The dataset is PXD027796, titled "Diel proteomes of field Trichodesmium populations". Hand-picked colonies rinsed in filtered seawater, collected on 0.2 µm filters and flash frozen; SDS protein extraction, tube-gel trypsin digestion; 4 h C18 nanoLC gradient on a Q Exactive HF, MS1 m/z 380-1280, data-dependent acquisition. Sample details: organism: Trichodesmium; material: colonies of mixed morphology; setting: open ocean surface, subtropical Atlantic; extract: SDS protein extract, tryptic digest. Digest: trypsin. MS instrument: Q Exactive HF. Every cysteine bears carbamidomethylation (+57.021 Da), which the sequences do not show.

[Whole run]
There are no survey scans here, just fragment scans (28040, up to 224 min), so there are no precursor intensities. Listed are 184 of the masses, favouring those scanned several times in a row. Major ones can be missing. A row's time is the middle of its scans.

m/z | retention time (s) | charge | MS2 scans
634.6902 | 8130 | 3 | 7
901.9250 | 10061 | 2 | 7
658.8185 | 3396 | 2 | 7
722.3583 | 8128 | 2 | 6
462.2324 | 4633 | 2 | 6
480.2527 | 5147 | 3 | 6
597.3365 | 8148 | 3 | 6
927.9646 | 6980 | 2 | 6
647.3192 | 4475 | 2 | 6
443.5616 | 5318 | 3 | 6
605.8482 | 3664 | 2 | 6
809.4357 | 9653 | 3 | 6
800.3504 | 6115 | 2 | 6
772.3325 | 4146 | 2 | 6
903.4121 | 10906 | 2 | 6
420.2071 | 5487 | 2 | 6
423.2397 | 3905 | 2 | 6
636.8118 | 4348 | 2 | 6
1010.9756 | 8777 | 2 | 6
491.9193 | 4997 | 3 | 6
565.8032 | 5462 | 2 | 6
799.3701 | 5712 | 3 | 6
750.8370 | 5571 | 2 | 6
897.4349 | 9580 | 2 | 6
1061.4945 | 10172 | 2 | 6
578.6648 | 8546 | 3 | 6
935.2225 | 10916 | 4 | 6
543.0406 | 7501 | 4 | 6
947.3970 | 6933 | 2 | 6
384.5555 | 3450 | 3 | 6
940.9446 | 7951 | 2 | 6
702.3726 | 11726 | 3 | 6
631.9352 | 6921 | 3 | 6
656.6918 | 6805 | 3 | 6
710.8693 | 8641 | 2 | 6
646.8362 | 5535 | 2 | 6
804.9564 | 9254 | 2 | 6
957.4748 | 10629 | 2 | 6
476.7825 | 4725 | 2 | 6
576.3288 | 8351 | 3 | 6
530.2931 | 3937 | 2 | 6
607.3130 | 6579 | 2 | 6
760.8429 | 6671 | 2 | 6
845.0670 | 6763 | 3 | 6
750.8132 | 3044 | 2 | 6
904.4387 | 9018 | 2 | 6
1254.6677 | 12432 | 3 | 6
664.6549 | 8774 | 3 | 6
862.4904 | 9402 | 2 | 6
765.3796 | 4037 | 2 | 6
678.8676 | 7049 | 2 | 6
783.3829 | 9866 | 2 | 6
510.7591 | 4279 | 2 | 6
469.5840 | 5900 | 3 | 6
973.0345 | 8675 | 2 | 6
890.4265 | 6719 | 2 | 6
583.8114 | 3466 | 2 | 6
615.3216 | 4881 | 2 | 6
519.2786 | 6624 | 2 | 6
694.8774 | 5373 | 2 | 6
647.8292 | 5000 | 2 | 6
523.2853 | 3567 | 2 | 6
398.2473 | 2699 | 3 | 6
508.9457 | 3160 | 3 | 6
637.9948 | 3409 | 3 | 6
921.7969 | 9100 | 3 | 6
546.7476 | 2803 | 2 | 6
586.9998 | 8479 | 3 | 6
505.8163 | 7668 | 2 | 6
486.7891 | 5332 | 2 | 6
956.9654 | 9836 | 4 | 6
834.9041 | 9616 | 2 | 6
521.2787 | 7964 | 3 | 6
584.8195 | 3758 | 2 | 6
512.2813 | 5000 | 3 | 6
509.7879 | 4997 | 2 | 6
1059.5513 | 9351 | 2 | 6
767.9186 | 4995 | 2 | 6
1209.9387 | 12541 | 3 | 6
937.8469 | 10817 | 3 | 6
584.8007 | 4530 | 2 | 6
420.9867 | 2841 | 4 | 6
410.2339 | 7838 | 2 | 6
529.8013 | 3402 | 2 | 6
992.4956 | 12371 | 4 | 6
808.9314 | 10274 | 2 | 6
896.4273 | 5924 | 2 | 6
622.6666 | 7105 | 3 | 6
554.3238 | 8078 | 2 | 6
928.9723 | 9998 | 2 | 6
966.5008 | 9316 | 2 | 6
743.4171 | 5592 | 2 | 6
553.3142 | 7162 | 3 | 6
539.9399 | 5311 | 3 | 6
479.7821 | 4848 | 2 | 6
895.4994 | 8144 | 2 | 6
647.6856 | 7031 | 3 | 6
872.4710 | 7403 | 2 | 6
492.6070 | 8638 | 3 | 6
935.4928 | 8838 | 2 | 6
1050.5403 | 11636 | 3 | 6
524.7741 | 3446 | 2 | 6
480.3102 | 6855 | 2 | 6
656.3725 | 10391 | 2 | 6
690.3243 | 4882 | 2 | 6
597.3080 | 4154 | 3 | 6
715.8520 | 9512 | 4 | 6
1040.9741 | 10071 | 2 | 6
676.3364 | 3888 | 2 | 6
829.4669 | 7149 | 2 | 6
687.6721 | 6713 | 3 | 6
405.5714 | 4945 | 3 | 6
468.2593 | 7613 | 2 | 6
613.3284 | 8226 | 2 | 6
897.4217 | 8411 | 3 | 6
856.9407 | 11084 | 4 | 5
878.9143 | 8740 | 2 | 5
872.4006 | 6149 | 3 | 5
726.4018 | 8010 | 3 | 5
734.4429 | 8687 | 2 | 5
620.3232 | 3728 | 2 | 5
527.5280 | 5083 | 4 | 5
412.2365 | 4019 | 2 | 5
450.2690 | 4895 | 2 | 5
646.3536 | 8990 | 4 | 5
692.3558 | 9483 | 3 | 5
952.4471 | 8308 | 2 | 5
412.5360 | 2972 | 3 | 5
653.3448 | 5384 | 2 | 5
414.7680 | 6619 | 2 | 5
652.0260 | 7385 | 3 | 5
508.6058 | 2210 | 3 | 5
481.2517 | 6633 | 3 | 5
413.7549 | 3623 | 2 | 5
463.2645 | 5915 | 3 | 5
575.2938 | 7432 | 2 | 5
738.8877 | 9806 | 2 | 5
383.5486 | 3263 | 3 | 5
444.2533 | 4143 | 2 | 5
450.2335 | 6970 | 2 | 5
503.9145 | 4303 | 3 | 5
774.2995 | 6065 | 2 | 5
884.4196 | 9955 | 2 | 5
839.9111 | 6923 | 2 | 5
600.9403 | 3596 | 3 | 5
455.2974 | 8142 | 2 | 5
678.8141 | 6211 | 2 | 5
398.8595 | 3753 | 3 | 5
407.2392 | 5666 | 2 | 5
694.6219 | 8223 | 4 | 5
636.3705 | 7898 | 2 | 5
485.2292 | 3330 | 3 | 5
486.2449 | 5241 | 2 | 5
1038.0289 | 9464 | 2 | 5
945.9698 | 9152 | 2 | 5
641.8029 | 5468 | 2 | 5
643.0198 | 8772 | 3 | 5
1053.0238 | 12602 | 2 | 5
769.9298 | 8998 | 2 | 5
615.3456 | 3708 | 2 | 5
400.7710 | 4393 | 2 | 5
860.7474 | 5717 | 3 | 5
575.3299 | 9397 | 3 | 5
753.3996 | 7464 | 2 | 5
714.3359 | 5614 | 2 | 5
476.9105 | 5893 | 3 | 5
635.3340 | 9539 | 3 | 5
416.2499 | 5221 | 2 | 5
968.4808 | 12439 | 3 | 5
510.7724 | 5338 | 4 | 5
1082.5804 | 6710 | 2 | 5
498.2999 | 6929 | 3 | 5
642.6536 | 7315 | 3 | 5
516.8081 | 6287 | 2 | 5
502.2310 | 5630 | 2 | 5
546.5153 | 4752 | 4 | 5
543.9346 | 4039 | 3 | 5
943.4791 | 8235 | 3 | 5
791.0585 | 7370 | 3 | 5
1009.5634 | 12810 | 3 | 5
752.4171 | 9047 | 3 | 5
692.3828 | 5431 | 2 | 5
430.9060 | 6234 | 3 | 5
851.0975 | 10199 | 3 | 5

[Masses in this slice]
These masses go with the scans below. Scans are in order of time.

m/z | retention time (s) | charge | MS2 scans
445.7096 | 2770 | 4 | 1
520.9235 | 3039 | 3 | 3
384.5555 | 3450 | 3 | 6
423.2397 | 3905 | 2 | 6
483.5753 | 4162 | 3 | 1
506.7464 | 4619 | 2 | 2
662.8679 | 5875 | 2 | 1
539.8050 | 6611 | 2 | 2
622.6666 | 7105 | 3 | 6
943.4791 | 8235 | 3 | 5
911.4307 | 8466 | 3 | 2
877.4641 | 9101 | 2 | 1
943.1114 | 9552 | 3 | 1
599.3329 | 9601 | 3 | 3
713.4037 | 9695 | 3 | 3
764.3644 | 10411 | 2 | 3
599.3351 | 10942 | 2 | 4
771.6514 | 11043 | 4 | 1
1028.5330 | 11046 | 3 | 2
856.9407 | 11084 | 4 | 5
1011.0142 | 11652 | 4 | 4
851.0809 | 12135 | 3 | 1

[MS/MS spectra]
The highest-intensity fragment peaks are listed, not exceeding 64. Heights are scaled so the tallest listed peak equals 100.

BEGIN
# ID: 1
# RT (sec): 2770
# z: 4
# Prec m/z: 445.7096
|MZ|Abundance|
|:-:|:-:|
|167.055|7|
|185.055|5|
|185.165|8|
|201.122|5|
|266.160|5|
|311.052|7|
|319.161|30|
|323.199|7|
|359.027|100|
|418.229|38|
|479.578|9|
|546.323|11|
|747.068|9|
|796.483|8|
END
Fragment assignments: 319.161 y(3), 418.229 y(4), 546.323 y(5), 323.199 y(6) 2+
Match: NDDGTRAEM(+15.99)EVKVGDK [90%]

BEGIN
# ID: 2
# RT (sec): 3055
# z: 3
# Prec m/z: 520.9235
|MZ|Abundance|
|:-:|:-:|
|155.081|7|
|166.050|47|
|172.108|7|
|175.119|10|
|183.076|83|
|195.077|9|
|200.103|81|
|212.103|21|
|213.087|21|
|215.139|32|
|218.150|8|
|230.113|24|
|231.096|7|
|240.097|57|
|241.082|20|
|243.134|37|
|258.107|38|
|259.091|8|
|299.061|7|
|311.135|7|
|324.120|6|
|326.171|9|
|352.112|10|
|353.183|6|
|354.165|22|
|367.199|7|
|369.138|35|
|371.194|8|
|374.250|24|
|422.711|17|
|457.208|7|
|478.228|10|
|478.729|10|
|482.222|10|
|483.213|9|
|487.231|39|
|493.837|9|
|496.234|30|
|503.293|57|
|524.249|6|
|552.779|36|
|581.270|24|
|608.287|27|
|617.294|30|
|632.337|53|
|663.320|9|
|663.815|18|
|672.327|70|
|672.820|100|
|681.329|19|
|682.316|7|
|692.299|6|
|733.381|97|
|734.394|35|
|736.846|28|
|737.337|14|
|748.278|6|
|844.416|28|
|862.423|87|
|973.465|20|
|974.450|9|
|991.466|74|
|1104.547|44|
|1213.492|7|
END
Fragment assignments: 733.381 y(6), 367.199 y(6) 2+, 862.423 y(7), 991.466 y(8), 496.234 y(8) 2+, 1104.547 y(9), 552.779 y(9) 2+, 617.294 y(10) 2+, 681.329 y(11) 2+, 200.103 b(2), 457.208 b(4), 844.416 y(7)-H2O, 422.711 y(7)-H2O 2+, 973.465 y(8)-H2O, 974.450 y(8)-NH3, 487.231 y(8)-H2O 2+, 608.287 y(10)-H2O 2+, 672.327 y(11)-H2O 2+, 672.820 y(11)-NH3 2+, 736.846 y(12)-NH3 2+, 183.076 b(2)-NH3, 311.135 b(3)-NH3, 172.108 a(2), 215.139 internal EL-CO, 230.113 internal QE-CO, 231.096 internal EE-CO, 240.097 internal QE-H2O, 241.082 internal EE-H2O, 243.134 internal EL, 258.107 internal QE, 259.091 internal EE, 353.183 internal QEL-H2O, 371.194 internal QEL
Match: AQQELEEAED(+14.02)RTK [35%] / AQQELEEAE(+14.02)DRTK [30%] / AQQELEEAEDR(+14.02)TK [25%] / another sequence or form [10%]
The doubt is over which residue is modified.

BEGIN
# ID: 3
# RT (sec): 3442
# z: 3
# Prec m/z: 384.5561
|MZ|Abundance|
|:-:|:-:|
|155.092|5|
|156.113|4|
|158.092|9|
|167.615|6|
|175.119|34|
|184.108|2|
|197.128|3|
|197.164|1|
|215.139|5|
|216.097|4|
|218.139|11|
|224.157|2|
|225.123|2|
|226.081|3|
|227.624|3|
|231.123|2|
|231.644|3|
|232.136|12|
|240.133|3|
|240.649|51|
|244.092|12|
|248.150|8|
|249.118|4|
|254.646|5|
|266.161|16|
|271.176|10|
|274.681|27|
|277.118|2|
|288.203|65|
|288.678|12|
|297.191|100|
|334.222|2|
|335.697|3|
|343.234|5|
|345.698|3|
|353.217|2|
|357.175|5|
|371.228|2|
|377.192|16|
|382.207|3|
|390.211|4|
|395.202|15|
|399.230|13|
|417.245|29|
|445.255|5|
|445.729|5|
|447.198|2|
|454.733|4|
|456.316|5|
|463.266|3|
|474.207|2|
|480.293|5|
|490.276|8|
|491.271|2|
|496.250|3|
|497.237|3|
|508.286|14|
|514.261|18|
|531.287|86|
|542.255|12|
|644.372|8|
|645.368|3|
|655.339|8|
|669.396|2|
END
Fragment assignments: no assignments
Match: no confident match

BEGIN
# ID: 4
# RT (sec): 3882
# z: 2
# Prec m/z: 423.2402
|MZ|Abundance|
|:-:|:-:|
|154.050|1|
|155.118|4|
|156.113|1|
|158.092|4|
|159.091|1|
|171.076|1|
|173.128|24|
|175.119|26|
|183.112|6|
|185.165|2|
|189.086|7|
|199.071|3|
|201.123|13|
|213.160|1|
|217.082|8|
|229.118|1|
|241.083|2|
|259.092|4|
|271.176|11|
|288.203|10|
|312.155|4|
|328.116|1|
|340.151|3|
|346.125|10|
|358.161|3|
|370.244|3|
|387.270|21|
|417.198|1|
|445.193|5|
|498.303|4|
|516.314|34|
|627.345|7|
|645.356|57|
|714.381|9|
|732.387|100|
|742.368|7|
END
Fragment assignments: 175.119 y(1), 288.203 y(2), 387.270 y(3), 516.314 y(4), 645.356 y(5), 732.387 y(6), 201.123 b(2), 158.092 y(1)-NH3, 271.176 y(2)-NH3, 370.244 y(3)-NH3, 498.303 y(4)-H2O, 627.345 y(5)-H2O, 714.381 y(6)-H2O, 183.112 b(2)-H2O, 312.155 b(3)-H2O, 173.128 a(2), 185.165 internal VI-CO, 189.086 internal SE-CO, 199.071 internal SE-H2O, 213.160 internal VI, 217.082 internal SE, 229.118 internal EV, 241.083 internal EE-H2O, 259.092 internal EE, 328.116 internal SEE-H2O, 340.151 internal EEV-H2O, 346.125 internal SEE, 358.161 internal EEV, 445.193 internal SEEV
Match: LSEEVIR [98%]

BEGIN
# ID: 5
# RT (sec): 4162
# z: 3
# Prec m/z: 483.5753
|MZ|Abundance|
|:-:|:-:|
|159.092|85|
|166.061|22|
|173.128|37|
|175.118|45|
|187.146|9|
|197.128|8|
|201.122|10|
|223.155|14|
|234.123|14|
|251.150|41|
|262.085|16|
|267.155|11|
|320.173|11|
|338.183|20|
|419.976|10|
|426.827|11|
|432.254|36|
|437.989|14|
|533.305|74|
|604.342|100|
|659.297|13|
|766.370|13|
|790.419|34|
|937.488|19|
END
Fragment assignments: 175.118 y(1), 432.254 y(3), 533.305 y(4), 267.155 y(4) 2+, 604.342 y(5), 790.419 y(6), 937.488 y(7), 251.150 b(2), 659.297 b(5), 223.155 a(2), 262.085 internal NM(+15.99), 159.092 imm W
Match: IHNM(+15.99)FWATKER [99%]

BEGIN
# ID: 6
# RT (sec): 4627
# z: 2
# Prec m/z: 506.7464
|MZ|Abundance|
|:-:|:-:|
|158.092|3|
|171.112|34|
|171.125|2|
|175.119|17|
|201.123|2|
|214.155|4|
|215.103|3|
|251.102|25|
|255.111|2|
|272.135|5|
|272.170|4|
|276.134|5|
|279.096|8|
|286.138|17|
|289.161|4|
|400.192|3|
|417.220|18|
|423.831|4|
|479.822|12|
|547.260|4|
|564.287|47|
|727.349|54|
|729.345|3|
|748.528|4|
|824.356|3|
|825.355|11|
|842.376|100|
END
Fragment assignments: 175.119 y(1), 289.161 y(2), 417.220 y(3), 564.287 y(4), 727.349 y(5), 842.376 y(6), 171.112 b(2), 286.138 b(3), 158.092 y(1)-NH3, 272.135 y(2)-NH3, 400.192 y(3)-NH3, 547.260 y(4)-NH3, 825.355 y(6)-NH3, 215.103 internal VD, 251.102 internal DY-CO, 276.134 internal FQ, 279.096 internal DY
Match: AVDYFQNR [99%]

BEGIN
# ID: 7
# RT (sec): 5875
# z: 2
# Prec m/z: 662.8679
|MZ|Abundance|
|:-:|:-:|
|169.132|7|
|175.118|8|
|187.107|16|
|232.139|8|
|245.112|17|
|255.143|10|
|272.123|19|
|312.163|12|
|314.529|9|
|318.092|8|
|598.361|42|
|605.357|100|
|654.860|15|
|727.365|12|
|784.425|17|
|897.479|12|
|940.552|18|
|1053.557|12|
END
Fragment assignments: 175.118 y(1), 598.361 y(6), 784.425 y(8), 605.357 y(12) 2+, 272.123 b(3), 727.365 b(7), 897.479 b(9), 1053.557 b(11), 255.143 y(2)-NH3, 312.163 y(3)-NH3, 187.107 a(2)
Match: DVGLRADGIVGPR [99%]

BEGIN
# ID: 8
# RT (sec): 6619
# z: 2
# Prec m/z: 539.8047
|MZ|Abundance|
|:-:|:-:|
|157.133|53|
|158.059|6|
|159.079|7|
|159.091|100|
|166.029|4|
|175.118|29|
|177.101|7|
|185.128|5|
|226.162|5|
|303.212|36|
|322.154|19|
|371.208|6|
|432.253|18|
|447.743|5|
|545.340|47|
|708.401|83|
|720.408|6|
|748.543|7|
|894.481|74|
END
Fragment assignments: 175.118 y(1), 303.212 y(2), 432.253 y(3), 545.340 y(4), 708.401 y(5), 894.481 y(6), 447.743 y(6) 2+, 185.128 b(2), 371.208 b(3), 157.133 a(2), 159.091 imm W
Match: ALWYLEKR [99%]

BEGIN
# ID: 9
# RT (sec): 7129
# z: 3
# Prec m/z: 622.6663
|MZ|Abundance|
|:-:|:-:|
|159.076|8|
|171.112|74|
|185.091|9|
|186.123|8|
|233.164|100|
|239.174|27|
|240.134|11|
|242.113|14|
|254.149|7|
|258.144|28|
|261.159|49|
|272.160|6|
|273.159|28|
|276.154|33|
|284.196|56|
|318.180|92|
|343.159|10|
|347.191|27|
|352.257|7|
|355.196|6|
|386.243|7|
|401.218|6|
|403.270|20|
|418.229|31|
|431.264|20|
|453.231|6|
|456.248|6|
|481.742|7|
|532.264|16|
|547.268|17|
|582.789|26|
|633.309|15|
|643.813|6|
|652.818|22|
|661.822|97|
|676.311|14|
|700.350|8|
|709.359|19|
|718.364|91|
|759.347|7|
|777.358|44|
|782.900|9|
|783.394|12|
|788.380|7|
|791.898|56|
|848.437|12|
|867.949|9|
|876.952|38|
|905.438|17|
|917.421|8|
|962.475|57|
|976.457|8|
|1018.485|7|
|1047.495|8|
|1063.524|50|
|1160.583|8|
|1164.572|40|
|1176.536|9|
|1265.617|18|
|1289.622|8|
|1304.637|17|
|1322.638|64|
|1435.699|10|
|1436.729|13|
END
Fragment assignments: no assignments
Match: no peptide assigned

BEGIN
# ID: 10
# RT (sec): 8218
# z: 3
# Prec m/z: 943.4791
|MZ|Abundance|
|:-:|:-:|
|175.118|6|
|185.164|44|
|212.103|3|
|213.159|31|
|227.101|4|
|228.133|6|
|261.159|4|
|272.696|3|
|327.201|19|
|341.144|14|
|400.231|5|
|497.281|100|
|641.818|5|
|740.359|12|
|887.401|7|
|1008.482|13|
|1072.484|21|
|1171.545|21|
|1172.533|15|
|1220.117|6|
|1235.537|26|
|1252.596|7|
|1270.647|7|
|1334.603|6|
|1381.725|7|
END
Fragment assignments: 175.118 y(1), 400.231 y(4), 497.281 y(5), 740.359 y(7), 887.401 y(8), 1072.484 y(10), 1235.537 y(11), 1334.603 y(12), 213.159 b(2), 327.201 b(3), 1381.725 b(13), 1008.482 y(10)-CH4SO, 1171.545 y(11)-CH4SO, 185.164 a(2), 212.103 internal NP, 227.101 internal PE, 228.133 internal IN, 341.144 internal NPE
Match: VINPENLSESKVALVYGQM(+15.99)NEPPGAR [90%]

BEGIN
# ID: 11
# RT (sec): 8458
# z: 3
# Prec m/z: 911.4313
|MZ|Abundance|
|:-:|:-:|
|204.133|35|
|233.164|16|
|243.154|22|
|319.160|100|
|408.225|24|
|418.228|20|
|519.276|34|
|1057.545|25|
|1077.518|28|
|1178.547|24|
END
Fragment assignments: 204.133 y(2), 319.160 y(3), 418.228 y(4), 519.276 y(5), 1178.547 y(11)
Match: YDSM(+15.99)LGTLKDVDISTDENSITVN(+0.98)GK [90%]

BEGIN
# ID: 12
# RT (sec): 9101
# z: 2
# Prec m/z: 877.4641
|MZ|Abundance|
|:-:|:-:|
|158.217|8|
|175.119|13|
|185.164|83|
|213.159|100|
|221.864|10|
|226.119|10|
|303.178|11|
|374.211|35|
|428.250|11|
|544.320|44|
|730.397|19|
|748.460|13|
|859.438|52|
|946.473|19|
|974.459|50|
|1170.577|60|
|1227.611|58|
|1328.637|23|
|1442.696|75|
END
Fragment assignments: 175.119 y(1), 303.178 y(3), 374.211 y(4), 544.320 y(6), 730.397 y(7), 859.438 y(8), 974.459 y(9), 1170.577 y(11), 1227.611 y(12), 1328.637 y(13), 1442.696 y(15), 213.159 b(2), 185.164 a(2)
Match: LVVGGTGPVDEWGIAGAR [99%]

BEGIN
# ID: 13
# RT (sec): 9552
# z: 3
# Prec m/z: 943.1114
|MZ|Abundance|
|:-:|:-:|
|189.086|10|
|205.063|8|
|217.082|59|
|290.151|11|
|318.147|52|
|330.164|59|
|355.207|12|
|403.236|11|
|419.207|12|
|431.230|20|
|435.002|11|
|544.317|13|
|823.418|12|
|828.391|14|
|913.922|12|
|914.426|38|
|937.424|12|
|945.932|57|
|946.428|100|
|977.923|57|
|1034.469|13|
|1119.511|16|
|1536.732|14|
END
Fragment assignments: 977.923 y(16) 2+, 1034.469 y(17) 2+, 1119.511 y(19) 2+, 217.082 b(2), 330.164 b(3), 189.086 a(2), 937.424 precursor-NH3 3+, 318.147 internal IM(+15.99)G, 431.230 internal LIM(+15.99)G
Match: SELIM(+15.99)GLIPAESNEEM(+31.99)VEKFEPMR [25%] / SELIM(+15.99)GLIPAESNEEMVEKFEPM(+31.99)R [10%] / another sequence or form [65%]
The doubt is over which residue is modified.

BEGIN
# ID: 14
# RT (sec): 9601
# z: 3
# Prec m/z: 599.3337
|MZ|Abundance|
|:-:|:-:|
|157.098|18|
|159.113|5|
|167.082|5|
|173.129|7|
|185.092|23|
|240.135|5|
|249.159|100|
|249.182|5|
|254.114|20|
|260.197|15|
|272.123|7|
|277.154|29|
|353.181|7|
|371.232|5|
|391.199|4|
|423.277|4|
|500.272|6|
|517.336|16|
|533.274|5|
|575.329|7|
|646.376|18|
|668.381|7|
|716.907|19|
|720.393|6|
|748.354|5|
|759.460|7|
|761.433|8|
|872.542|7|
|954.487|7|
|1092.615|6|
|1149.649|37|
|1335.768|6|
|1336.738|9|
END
Fragment assignments: 260.197 y(2), 517.336 y(4), 646.376 y(5), 759.460 y(6), 872.542 y(7), 1092.615 y(9), 1149.649 y(10), 575.329 y(10) 2+, 1335.768 y(12), 668.381 y(12) 2+, 716.907 y(13) 2+, 277.154 b(2), 371.232 y(3)-H2O, 249.159 a(2), 157.098 internal VG, 167.082 internal SP-H2O, 185.092 internal SP, 254.114 internal SPS-H2O, 272.123 internal SPS, 391.199 internal GGYL, 500.272 internal IEKE
Match: YLSPSVGGYLIEKELK [99%]

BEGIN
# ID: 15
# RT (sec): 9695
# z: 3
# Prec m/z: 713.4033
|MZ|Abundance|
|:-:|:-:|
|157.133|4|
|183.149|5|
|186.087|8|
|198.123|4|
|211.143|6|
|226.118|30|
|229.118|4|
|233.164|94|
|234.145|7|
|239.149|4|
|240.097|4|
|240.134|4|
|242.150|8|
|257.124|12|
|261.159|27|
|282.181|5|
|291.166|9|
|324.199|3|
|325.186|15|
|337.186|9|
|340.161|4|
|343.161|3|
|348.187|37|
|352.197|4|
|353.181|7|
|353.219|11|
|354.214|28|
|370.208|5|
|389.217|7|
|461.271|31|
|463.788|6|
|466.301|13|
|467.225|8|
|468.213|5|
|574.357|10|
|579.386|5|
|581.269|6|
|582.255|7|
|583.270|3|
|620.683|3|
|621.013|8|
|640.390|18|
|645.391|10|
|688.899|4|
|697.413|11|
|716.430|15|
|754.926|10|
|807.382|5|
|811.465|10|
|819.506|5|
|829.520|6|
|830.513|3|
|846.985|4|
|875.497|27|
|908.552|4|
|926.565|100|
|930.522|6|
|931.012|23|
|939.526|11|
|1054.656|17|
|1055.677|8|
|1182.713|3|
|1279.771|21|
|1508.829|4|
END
Fragment assignments: 234.145 y(2), 291.166 y(3), 348.187 y(4), 461.271 y(5), 574.357 y(6), 645.391 y(7), 716.430 y(8), 829.520 y(9), 926.565 y(10), 463.788 y(10) 2+, 1054.656 y(11), 1182.713 y(12), 1279.771 y(13), 640.390 y(13) 2+, 697.413 y(14) 2+, 1508.829 y(15), 754.926 y(15) 2+, 811.465 y(16) 2+, 846.985 y(17) 2+, 875.497 y(18) 2+, 939.526 y(19) 2+, 261.159 b(2), 389.217 b(3), 908.552 y(10)-H2O, 688.899 y(14)-NH3 2+, 930.522 y(19)-H2O 2+, 931.012 y(19)-NH3 2+, 233.164 a(2), 183.149 internal PL-CO, 186.087 internal QG, 198.123 internal PQ-CO, 211.143 internal PL, 226.118 internal PQ, 229.118 internal ID, 242.150 internal LQ, 257.124 internal QGA, 282.181 internal PLA, 340.161 internal NPQ, 343.161 internal IDN, 353.219 internal PLAA, 354.214 internal PQK, 370.208 internal LQGA, 466.301 internal PLAAI, 579.386 internal PLAAII
Match: FLQGAIDNPQKPLAAIIGGSK [99%]

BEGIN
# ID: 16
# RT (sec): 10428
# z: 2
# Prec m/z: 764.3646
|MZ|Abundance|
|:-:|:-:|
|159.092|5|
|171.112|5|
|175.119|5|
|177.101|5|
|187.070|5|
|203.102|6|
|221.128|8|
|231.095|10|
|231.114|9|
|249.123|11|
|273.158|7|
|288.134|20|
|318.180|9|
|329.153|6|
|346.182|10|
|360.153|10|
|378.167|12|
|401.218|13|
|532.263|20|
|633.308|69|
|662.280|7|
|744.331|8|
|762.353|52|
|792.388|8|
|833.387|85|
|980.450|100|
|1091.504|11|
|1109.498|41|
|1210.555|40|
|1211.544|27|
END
Fragment assignments: 175.119 y(1), 346.182 y(3), 532.263 y(4), 633.308 y(5), 762.353 y(6), 833.387 y(7), 980.450 y(8), 1109.498 y(9), 1210.555 y(10), 171.112 b(2), 318.180 b(3), 329.153 y(3)-NH3, 744.331 y(6)-H2O, 401.218 b(4)-H2O, 203.102 internal TE-CO, 221.128 internal FT-CO, 231.095 internal TE, 231.114 internal FT-H2O, 249.123 internal FT, 288.134 internal TW, 360.153 internal FTE-H2O, 378.167 internal FTE, 159.092 imm W
Match: LGFTEFAETWNGR [99%]

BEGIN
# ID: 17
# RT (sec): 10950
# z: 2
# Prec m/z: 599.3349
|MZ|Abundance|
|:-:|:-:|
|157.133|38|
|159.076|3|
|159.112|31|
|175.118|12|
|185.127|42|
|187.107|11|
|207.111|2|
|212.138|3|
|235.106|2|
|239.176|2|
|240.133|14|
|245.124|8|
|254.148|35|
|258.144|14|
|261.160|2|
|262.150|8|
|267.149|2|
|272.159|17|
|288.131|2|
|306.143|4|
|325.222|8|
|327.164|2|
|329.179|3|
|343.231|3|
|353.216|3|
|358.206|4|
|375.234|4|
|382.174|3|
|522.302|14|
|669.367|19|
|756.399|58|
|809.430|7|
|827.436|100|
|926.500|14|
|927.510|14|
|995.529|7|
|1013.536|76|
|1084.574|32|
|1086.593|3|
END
Fragment assignments: 175.118 y(1), 262.150 y(2), 375.234 y(3), 522.302 y(4), 669.367 y(5), 756.399 y(6), 827.436 y(7), 926.500 y(8), 1013.536 y(9), 1084.574 y(10), 185.127 b(2), 272.159 b(3), 245.124 y(2)-NH3, 358.206 y(3)-NH3, 809.430 y(7)-H2O, 995.529 y(9)-H2O, 254.148 b(3)-H2O, 353.216 b(4)-H2O, 157.133 a(2), 159.076 internal AS, 159.112 internal SV-CO, 187.107 internal SV, 207.111 internal SF-CO, 235.106 internal SF, 240.133 internal ASV-H2O, 258.144 internal ASV, 261.160 internal FL, 288.131 internal ASF-H2O, 306.143 internal ASF, 329.179 internal ASVA, 382.174 internal SFF, 927.510 y(8) isotope
Match: IASVASFFLSR [99%]

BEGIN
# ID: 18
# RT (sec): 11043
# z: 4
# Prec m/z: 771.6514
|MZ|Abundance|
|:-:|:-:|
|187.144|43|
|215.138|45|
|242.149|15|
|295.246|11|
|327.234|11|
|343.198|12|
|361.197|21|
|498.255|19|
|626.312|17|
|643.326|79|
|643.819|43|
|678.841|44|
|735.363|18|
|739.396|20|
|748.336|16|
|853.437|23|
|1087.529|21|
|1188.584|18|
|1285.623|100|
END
Fragment assignments: 361.197 y(2), 498.255 y(3), 626.312 y(4), 739.396 y(5), 853.437 y(6), 1087.529 y(8), 1188.584 y(9), 643.326 y(10) 2+, 678.841 y(11) 2+, 215.138 b(2), 735.363 b(13)-NH3 2+, 187.144 a(2), 242.149 internal IQ, 343.198 internal TIQ
Match: ITEDDEKKLLEATIQAPTSFNIQHWR [90%]

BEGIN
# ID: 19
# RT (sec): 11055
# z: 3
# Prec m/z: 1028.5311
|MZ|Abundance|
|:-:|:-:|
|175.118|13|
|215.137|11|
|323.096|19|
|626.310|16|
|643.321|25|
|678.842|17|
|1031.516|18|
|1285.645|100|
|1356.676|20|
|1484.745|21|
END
The same neutral mass as scan 18, at another charge and at about the same time. The peaks in common include scan 18's b(2), y(4), y(10) 2+ and y(11) 2+.
Fragment assignments: 175.118 y(1), 626.310 y(4), 1285.645 y(10), 643.321 y(10) 2+, 1356.676 y(11), 678.842 y(11) 2+, 1484.745 y(12), 215.137 b(2)
Match: ITEDDEKKLLEATIQAPTSFNIQHWR [60%] / another sequence or form [40%]

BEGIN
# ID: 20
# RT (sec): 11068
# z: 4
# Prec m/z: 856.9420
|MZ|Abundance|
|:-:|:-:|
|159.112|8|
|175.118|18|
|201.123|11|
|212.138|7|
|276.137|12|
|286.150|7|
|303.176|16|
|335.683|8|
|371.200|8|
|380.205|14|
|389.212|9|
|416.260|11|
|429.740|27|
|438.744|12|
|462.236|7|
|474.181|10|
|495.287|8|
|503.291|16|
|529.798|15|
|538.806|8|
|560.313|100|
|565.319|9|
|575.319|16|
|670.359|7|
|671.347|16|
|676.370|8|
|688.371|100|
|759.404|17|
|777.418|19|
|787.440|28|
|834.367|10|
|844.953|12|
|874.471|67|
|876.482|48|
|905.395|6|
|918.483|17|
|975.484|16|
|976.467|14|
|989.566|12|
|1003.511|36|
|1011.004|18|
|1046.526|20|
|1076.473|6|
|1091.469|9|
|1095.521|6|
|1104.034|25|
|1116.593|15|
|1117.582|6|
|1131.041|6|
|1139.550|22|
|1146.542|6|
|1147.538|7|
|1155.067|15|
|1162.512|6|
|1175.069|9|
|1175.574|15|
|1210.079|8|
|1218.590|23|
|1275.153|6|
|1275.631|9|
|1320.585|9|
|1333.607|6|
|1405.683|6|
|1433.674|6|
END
Fragment assignments: 175.118 y(1), 303.176 y(2), 416.260 y(3), 503.291 y(4), 560.313 y(5), 688.371 y(6), 787.440 y(7), 874.471 y(8), 1003.511 y(9), 1116.593 y(10), 1405.683 y(13), 975.484 y(18) 2+, 1011.004 y(19) 2+, 1046.526 y(20) 2+, 1104.034 y(21) 2+, 1139.550 y(22) 2+, 1175.069 y(23) 2+, 276.137 b(2), 462.236 b(4), 575.319 b(5), 676.370 b(6), 777.418 b(7), 389.212 b(7) 2+, 876.482 b(8), 438.744 b(8) 2+, 538.806 b(10) 2+, 844.953 b(17) 2+, 918.483 b(18) 2+, 1155.067 b(23) 2+, 286.150 y(2)-NH3, 670.359 y(6)-H2O, 671.347 y(6)-NH3, 335.683 y(6)-H2O 2+, 1095.521 y(21)-NH3 2+, 1131.041 y(22)-NH3 2+, 212.138 b(2)-CH4SO, 759.404 b(7)-H2O, 380.205 b(7)-H2O 2+, 429.740 b(8)-H2O 2+, 529.798 b(10)-H2O 2+, 565.319 b(11)-H2O 2+, 201.123 internal TV, 474.181 internal PSSSD, 1175.574 y(23) 2+ isotope
Match: M(+15.99)KSVITTVVTAADAAGRFPSSSDLESVQGSIQR [99%]

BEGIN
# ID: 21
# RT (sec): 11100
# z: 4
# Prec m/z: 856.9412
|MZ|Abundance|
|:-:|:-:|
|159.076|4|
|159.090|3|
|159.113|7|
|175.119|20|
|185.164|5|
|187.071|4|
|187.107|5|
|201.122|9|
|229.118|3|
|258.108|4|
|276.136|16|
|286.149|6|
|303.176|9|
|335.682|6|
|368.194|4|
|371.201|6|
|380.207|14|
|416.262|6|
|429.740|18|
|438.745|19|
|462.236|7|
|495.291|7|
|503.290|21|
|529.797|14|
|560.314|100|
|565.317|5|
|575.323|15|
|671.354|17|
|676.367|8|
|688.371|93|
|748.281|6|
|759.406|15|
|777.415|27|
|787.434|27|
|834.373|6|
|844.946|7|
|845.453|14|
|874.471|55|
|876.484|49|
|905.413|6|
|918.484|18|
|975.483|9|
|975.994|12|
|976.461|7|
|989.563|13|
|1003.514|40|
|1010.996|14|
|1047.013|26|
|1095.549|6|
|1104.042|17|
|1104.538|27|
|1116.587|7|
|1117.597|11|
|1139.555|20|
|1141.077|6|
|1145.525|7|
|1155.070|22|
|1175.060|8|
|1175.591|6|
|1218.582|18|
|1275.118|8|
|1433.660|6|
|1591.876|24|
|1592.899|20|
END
Same precursor as scan 20. Shared peaks include scan 20's y(8), y(9), y(10), y(18) 2+, y(19) 2+, y(21) 2+, y(22) 2+ and y(23) 2+.
Fragment assignments: 175.119 y(1), 303.176 y(2), 416.262 y(3), 503.290 y(4), 560.314 y(5), 688.371 y(6), 787.434 y(7), 874.471 y(8), 1003.514 y(9), 1116.587 y(10), 975.483 y(18) 2+, 1010.996 y(19) 2+, 1104.042 y(21) 2+, 1139.555 y(22) 2+, 1175.060 y(23) 2+, 1275.118 y(25) 2+, 276.136 b(2), 462.236 b(4), 575.323 b(5), 676.367 b(6), 777.415 b(7), 876.484 b(8), 438.745 b(8) 2+, 844.946 b(17) 2+, 918.484 b(18) 2+, 1155.070 b(23) 2+, 286.149 y(2)-NH3, 335.682 y(6)-H2O 2+, 759.406 b(7)-H2O, 380.207 b(7)-H2O 2+, 429.740 b(8)-H2O 2+, 529.797 b(10)-H2O 2+, 565.317 b(11)-H2O 2+, 159.076 internal AD-CO, 159.113 internal SV-CO, 187.071 internal AD, 187.107 internal SV, 201.122 internal TV, 229.118 internal DL, 258.108 internal AAD, 845.453 b(17) 2+ isotope, 1104.538 y(21) 2+ isotope
Match: M(+15.99)KSVITTVVTAADAAGRFPSSSDLESVQGSIQR [99%]

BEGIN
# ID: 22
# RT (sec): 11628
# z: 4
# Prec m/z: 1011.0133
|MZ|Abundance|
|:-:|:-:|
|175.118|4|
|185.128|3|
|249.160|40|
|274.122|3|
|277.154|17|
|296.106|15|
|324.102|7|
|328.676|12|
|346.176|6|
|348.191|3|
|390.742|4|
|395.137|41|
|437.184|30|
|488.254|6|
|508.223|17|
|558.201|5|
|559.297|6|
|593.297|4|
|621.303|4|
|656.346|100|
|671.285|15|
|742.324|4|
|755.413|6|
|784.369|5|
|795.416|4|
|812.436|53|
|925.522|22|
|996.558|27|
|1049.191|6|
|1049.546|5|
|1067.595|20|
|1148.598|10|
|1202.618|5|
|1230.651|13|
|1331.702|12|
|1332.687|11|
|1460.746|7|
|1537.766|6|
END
Fragment assignments: 175.118 y(1), 488.254 y(5), 559.297 y(6), 656.346 y(7), 328.676 y(7) 2+, 755.413 y(8), 812.436 y(9), 925.522 y(10), 996.558 y(11), 1067.595 y(12), 1230.651 y(13), 1331.702 y(14), 1460.746 y(15), 277.154 b(2), 437.184 b(3), 671.285 b(5), 784.369 b(6), 795.416 y(9)-NH3, 249.160 a(2), 185.128 internal AL, 274.122 internal IC, 296.106 internal CY-CO, 324.102 internal CY, 348.191 internal YAL, 395.137 internal CYA, 508.223 internal ICYA
Match: YICYALLAGDASVLNDRCLNGLKETYAALGVPAGNAAR [90%]

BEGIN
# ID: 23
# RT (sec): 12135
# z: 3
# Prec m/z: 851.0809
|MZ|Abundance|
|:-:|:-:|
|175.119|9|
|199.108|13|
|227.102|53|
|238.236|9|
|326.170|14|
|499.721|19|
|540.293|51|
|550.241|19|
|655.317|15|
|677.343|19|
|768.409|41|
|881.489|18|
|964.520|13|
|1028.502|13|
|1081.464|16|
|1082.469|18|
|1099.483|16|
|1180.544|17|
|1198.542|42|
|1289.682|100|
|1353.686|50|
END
Fragment assignments: 175.119 y(1), 540.293 y(4), 655.317 y(5), 768.409 y(6), 881.489 y(7), 1353.686 y(11), 677.343 y(11) 2+, 499.721 b(11) 2+, 1099.483 b(12), 550.241 b(12) 2+, 1198.542 b(13), 964.520 y(8)-CH4SO, 1289.682 y(11)-CH4SO, 1081.464 b(12)-H2O, 1180.544 b(13)-H2O, 199.108 internal PE-CO, 227.102 internal PE, 326.170 internal VPE, 1082.469 b(12)-H2O isotope
Match: GVGGHTGGPYDTVPEVM(+15.99)ILDAFFR [90%]

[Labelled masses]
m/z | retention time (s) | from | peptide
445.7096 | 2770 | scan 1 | NDDGTRAEM(+15.99)EVKVGDK
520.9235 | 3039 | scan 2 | AQQELEEAED(+14.02)RTK (site uncertain)
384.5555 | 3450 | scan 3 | no label
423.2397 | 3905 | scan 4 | LSEEVIR
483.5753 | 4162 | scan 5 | IHNM(+15.99)FWATKER
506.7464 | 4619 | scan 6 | AVDYFQNR
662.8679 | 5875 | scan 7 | DVGLRADGIVGPR
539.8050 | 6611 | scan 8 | ALWYLEKR
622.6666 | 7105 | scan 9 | no label
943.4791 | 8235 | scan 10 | VINPENLSESKVALVYGQM(+15.99)NEPPGAR
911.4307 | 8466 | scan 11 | YDSM(+15.99)LGTLKDVDISTDENSITVN(+0.98)GK
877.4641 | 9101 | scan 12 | LVVGGTGPVDEWGIAGAR
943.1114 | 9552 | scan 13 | SELIM(+15.99)GLIPAESNEEM(+31.99)VEKFEPMR (only a guess)
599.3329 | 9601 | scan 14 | YLSPSVGGYLIEKELK
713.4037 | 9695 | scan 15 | FLQGAIDNPQKPLAAIIGGSK
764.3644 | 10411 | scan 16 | LGFTEFAETWNGR
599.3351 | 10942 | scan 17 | IASVASFFLSR
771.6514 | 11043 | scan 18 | ITEDDEKKLLEATIQAPTSFNIQHWR
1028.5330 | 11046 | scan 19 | ITEDDEKKLLEATIQAPTSFNIQHWR (uncertain)
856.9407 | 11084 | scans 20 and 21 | M(+15.99)KSVITTVVTAADAAGRFPSSSDLESVQGSIQR
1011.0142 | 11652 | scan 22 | YICYALLAGDASVLNDRCLNGLKETYAALGVPAGNAAR
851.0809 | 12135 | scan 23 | GVGGHTGGPYDTVPEVM(+15.99)ILDAFFR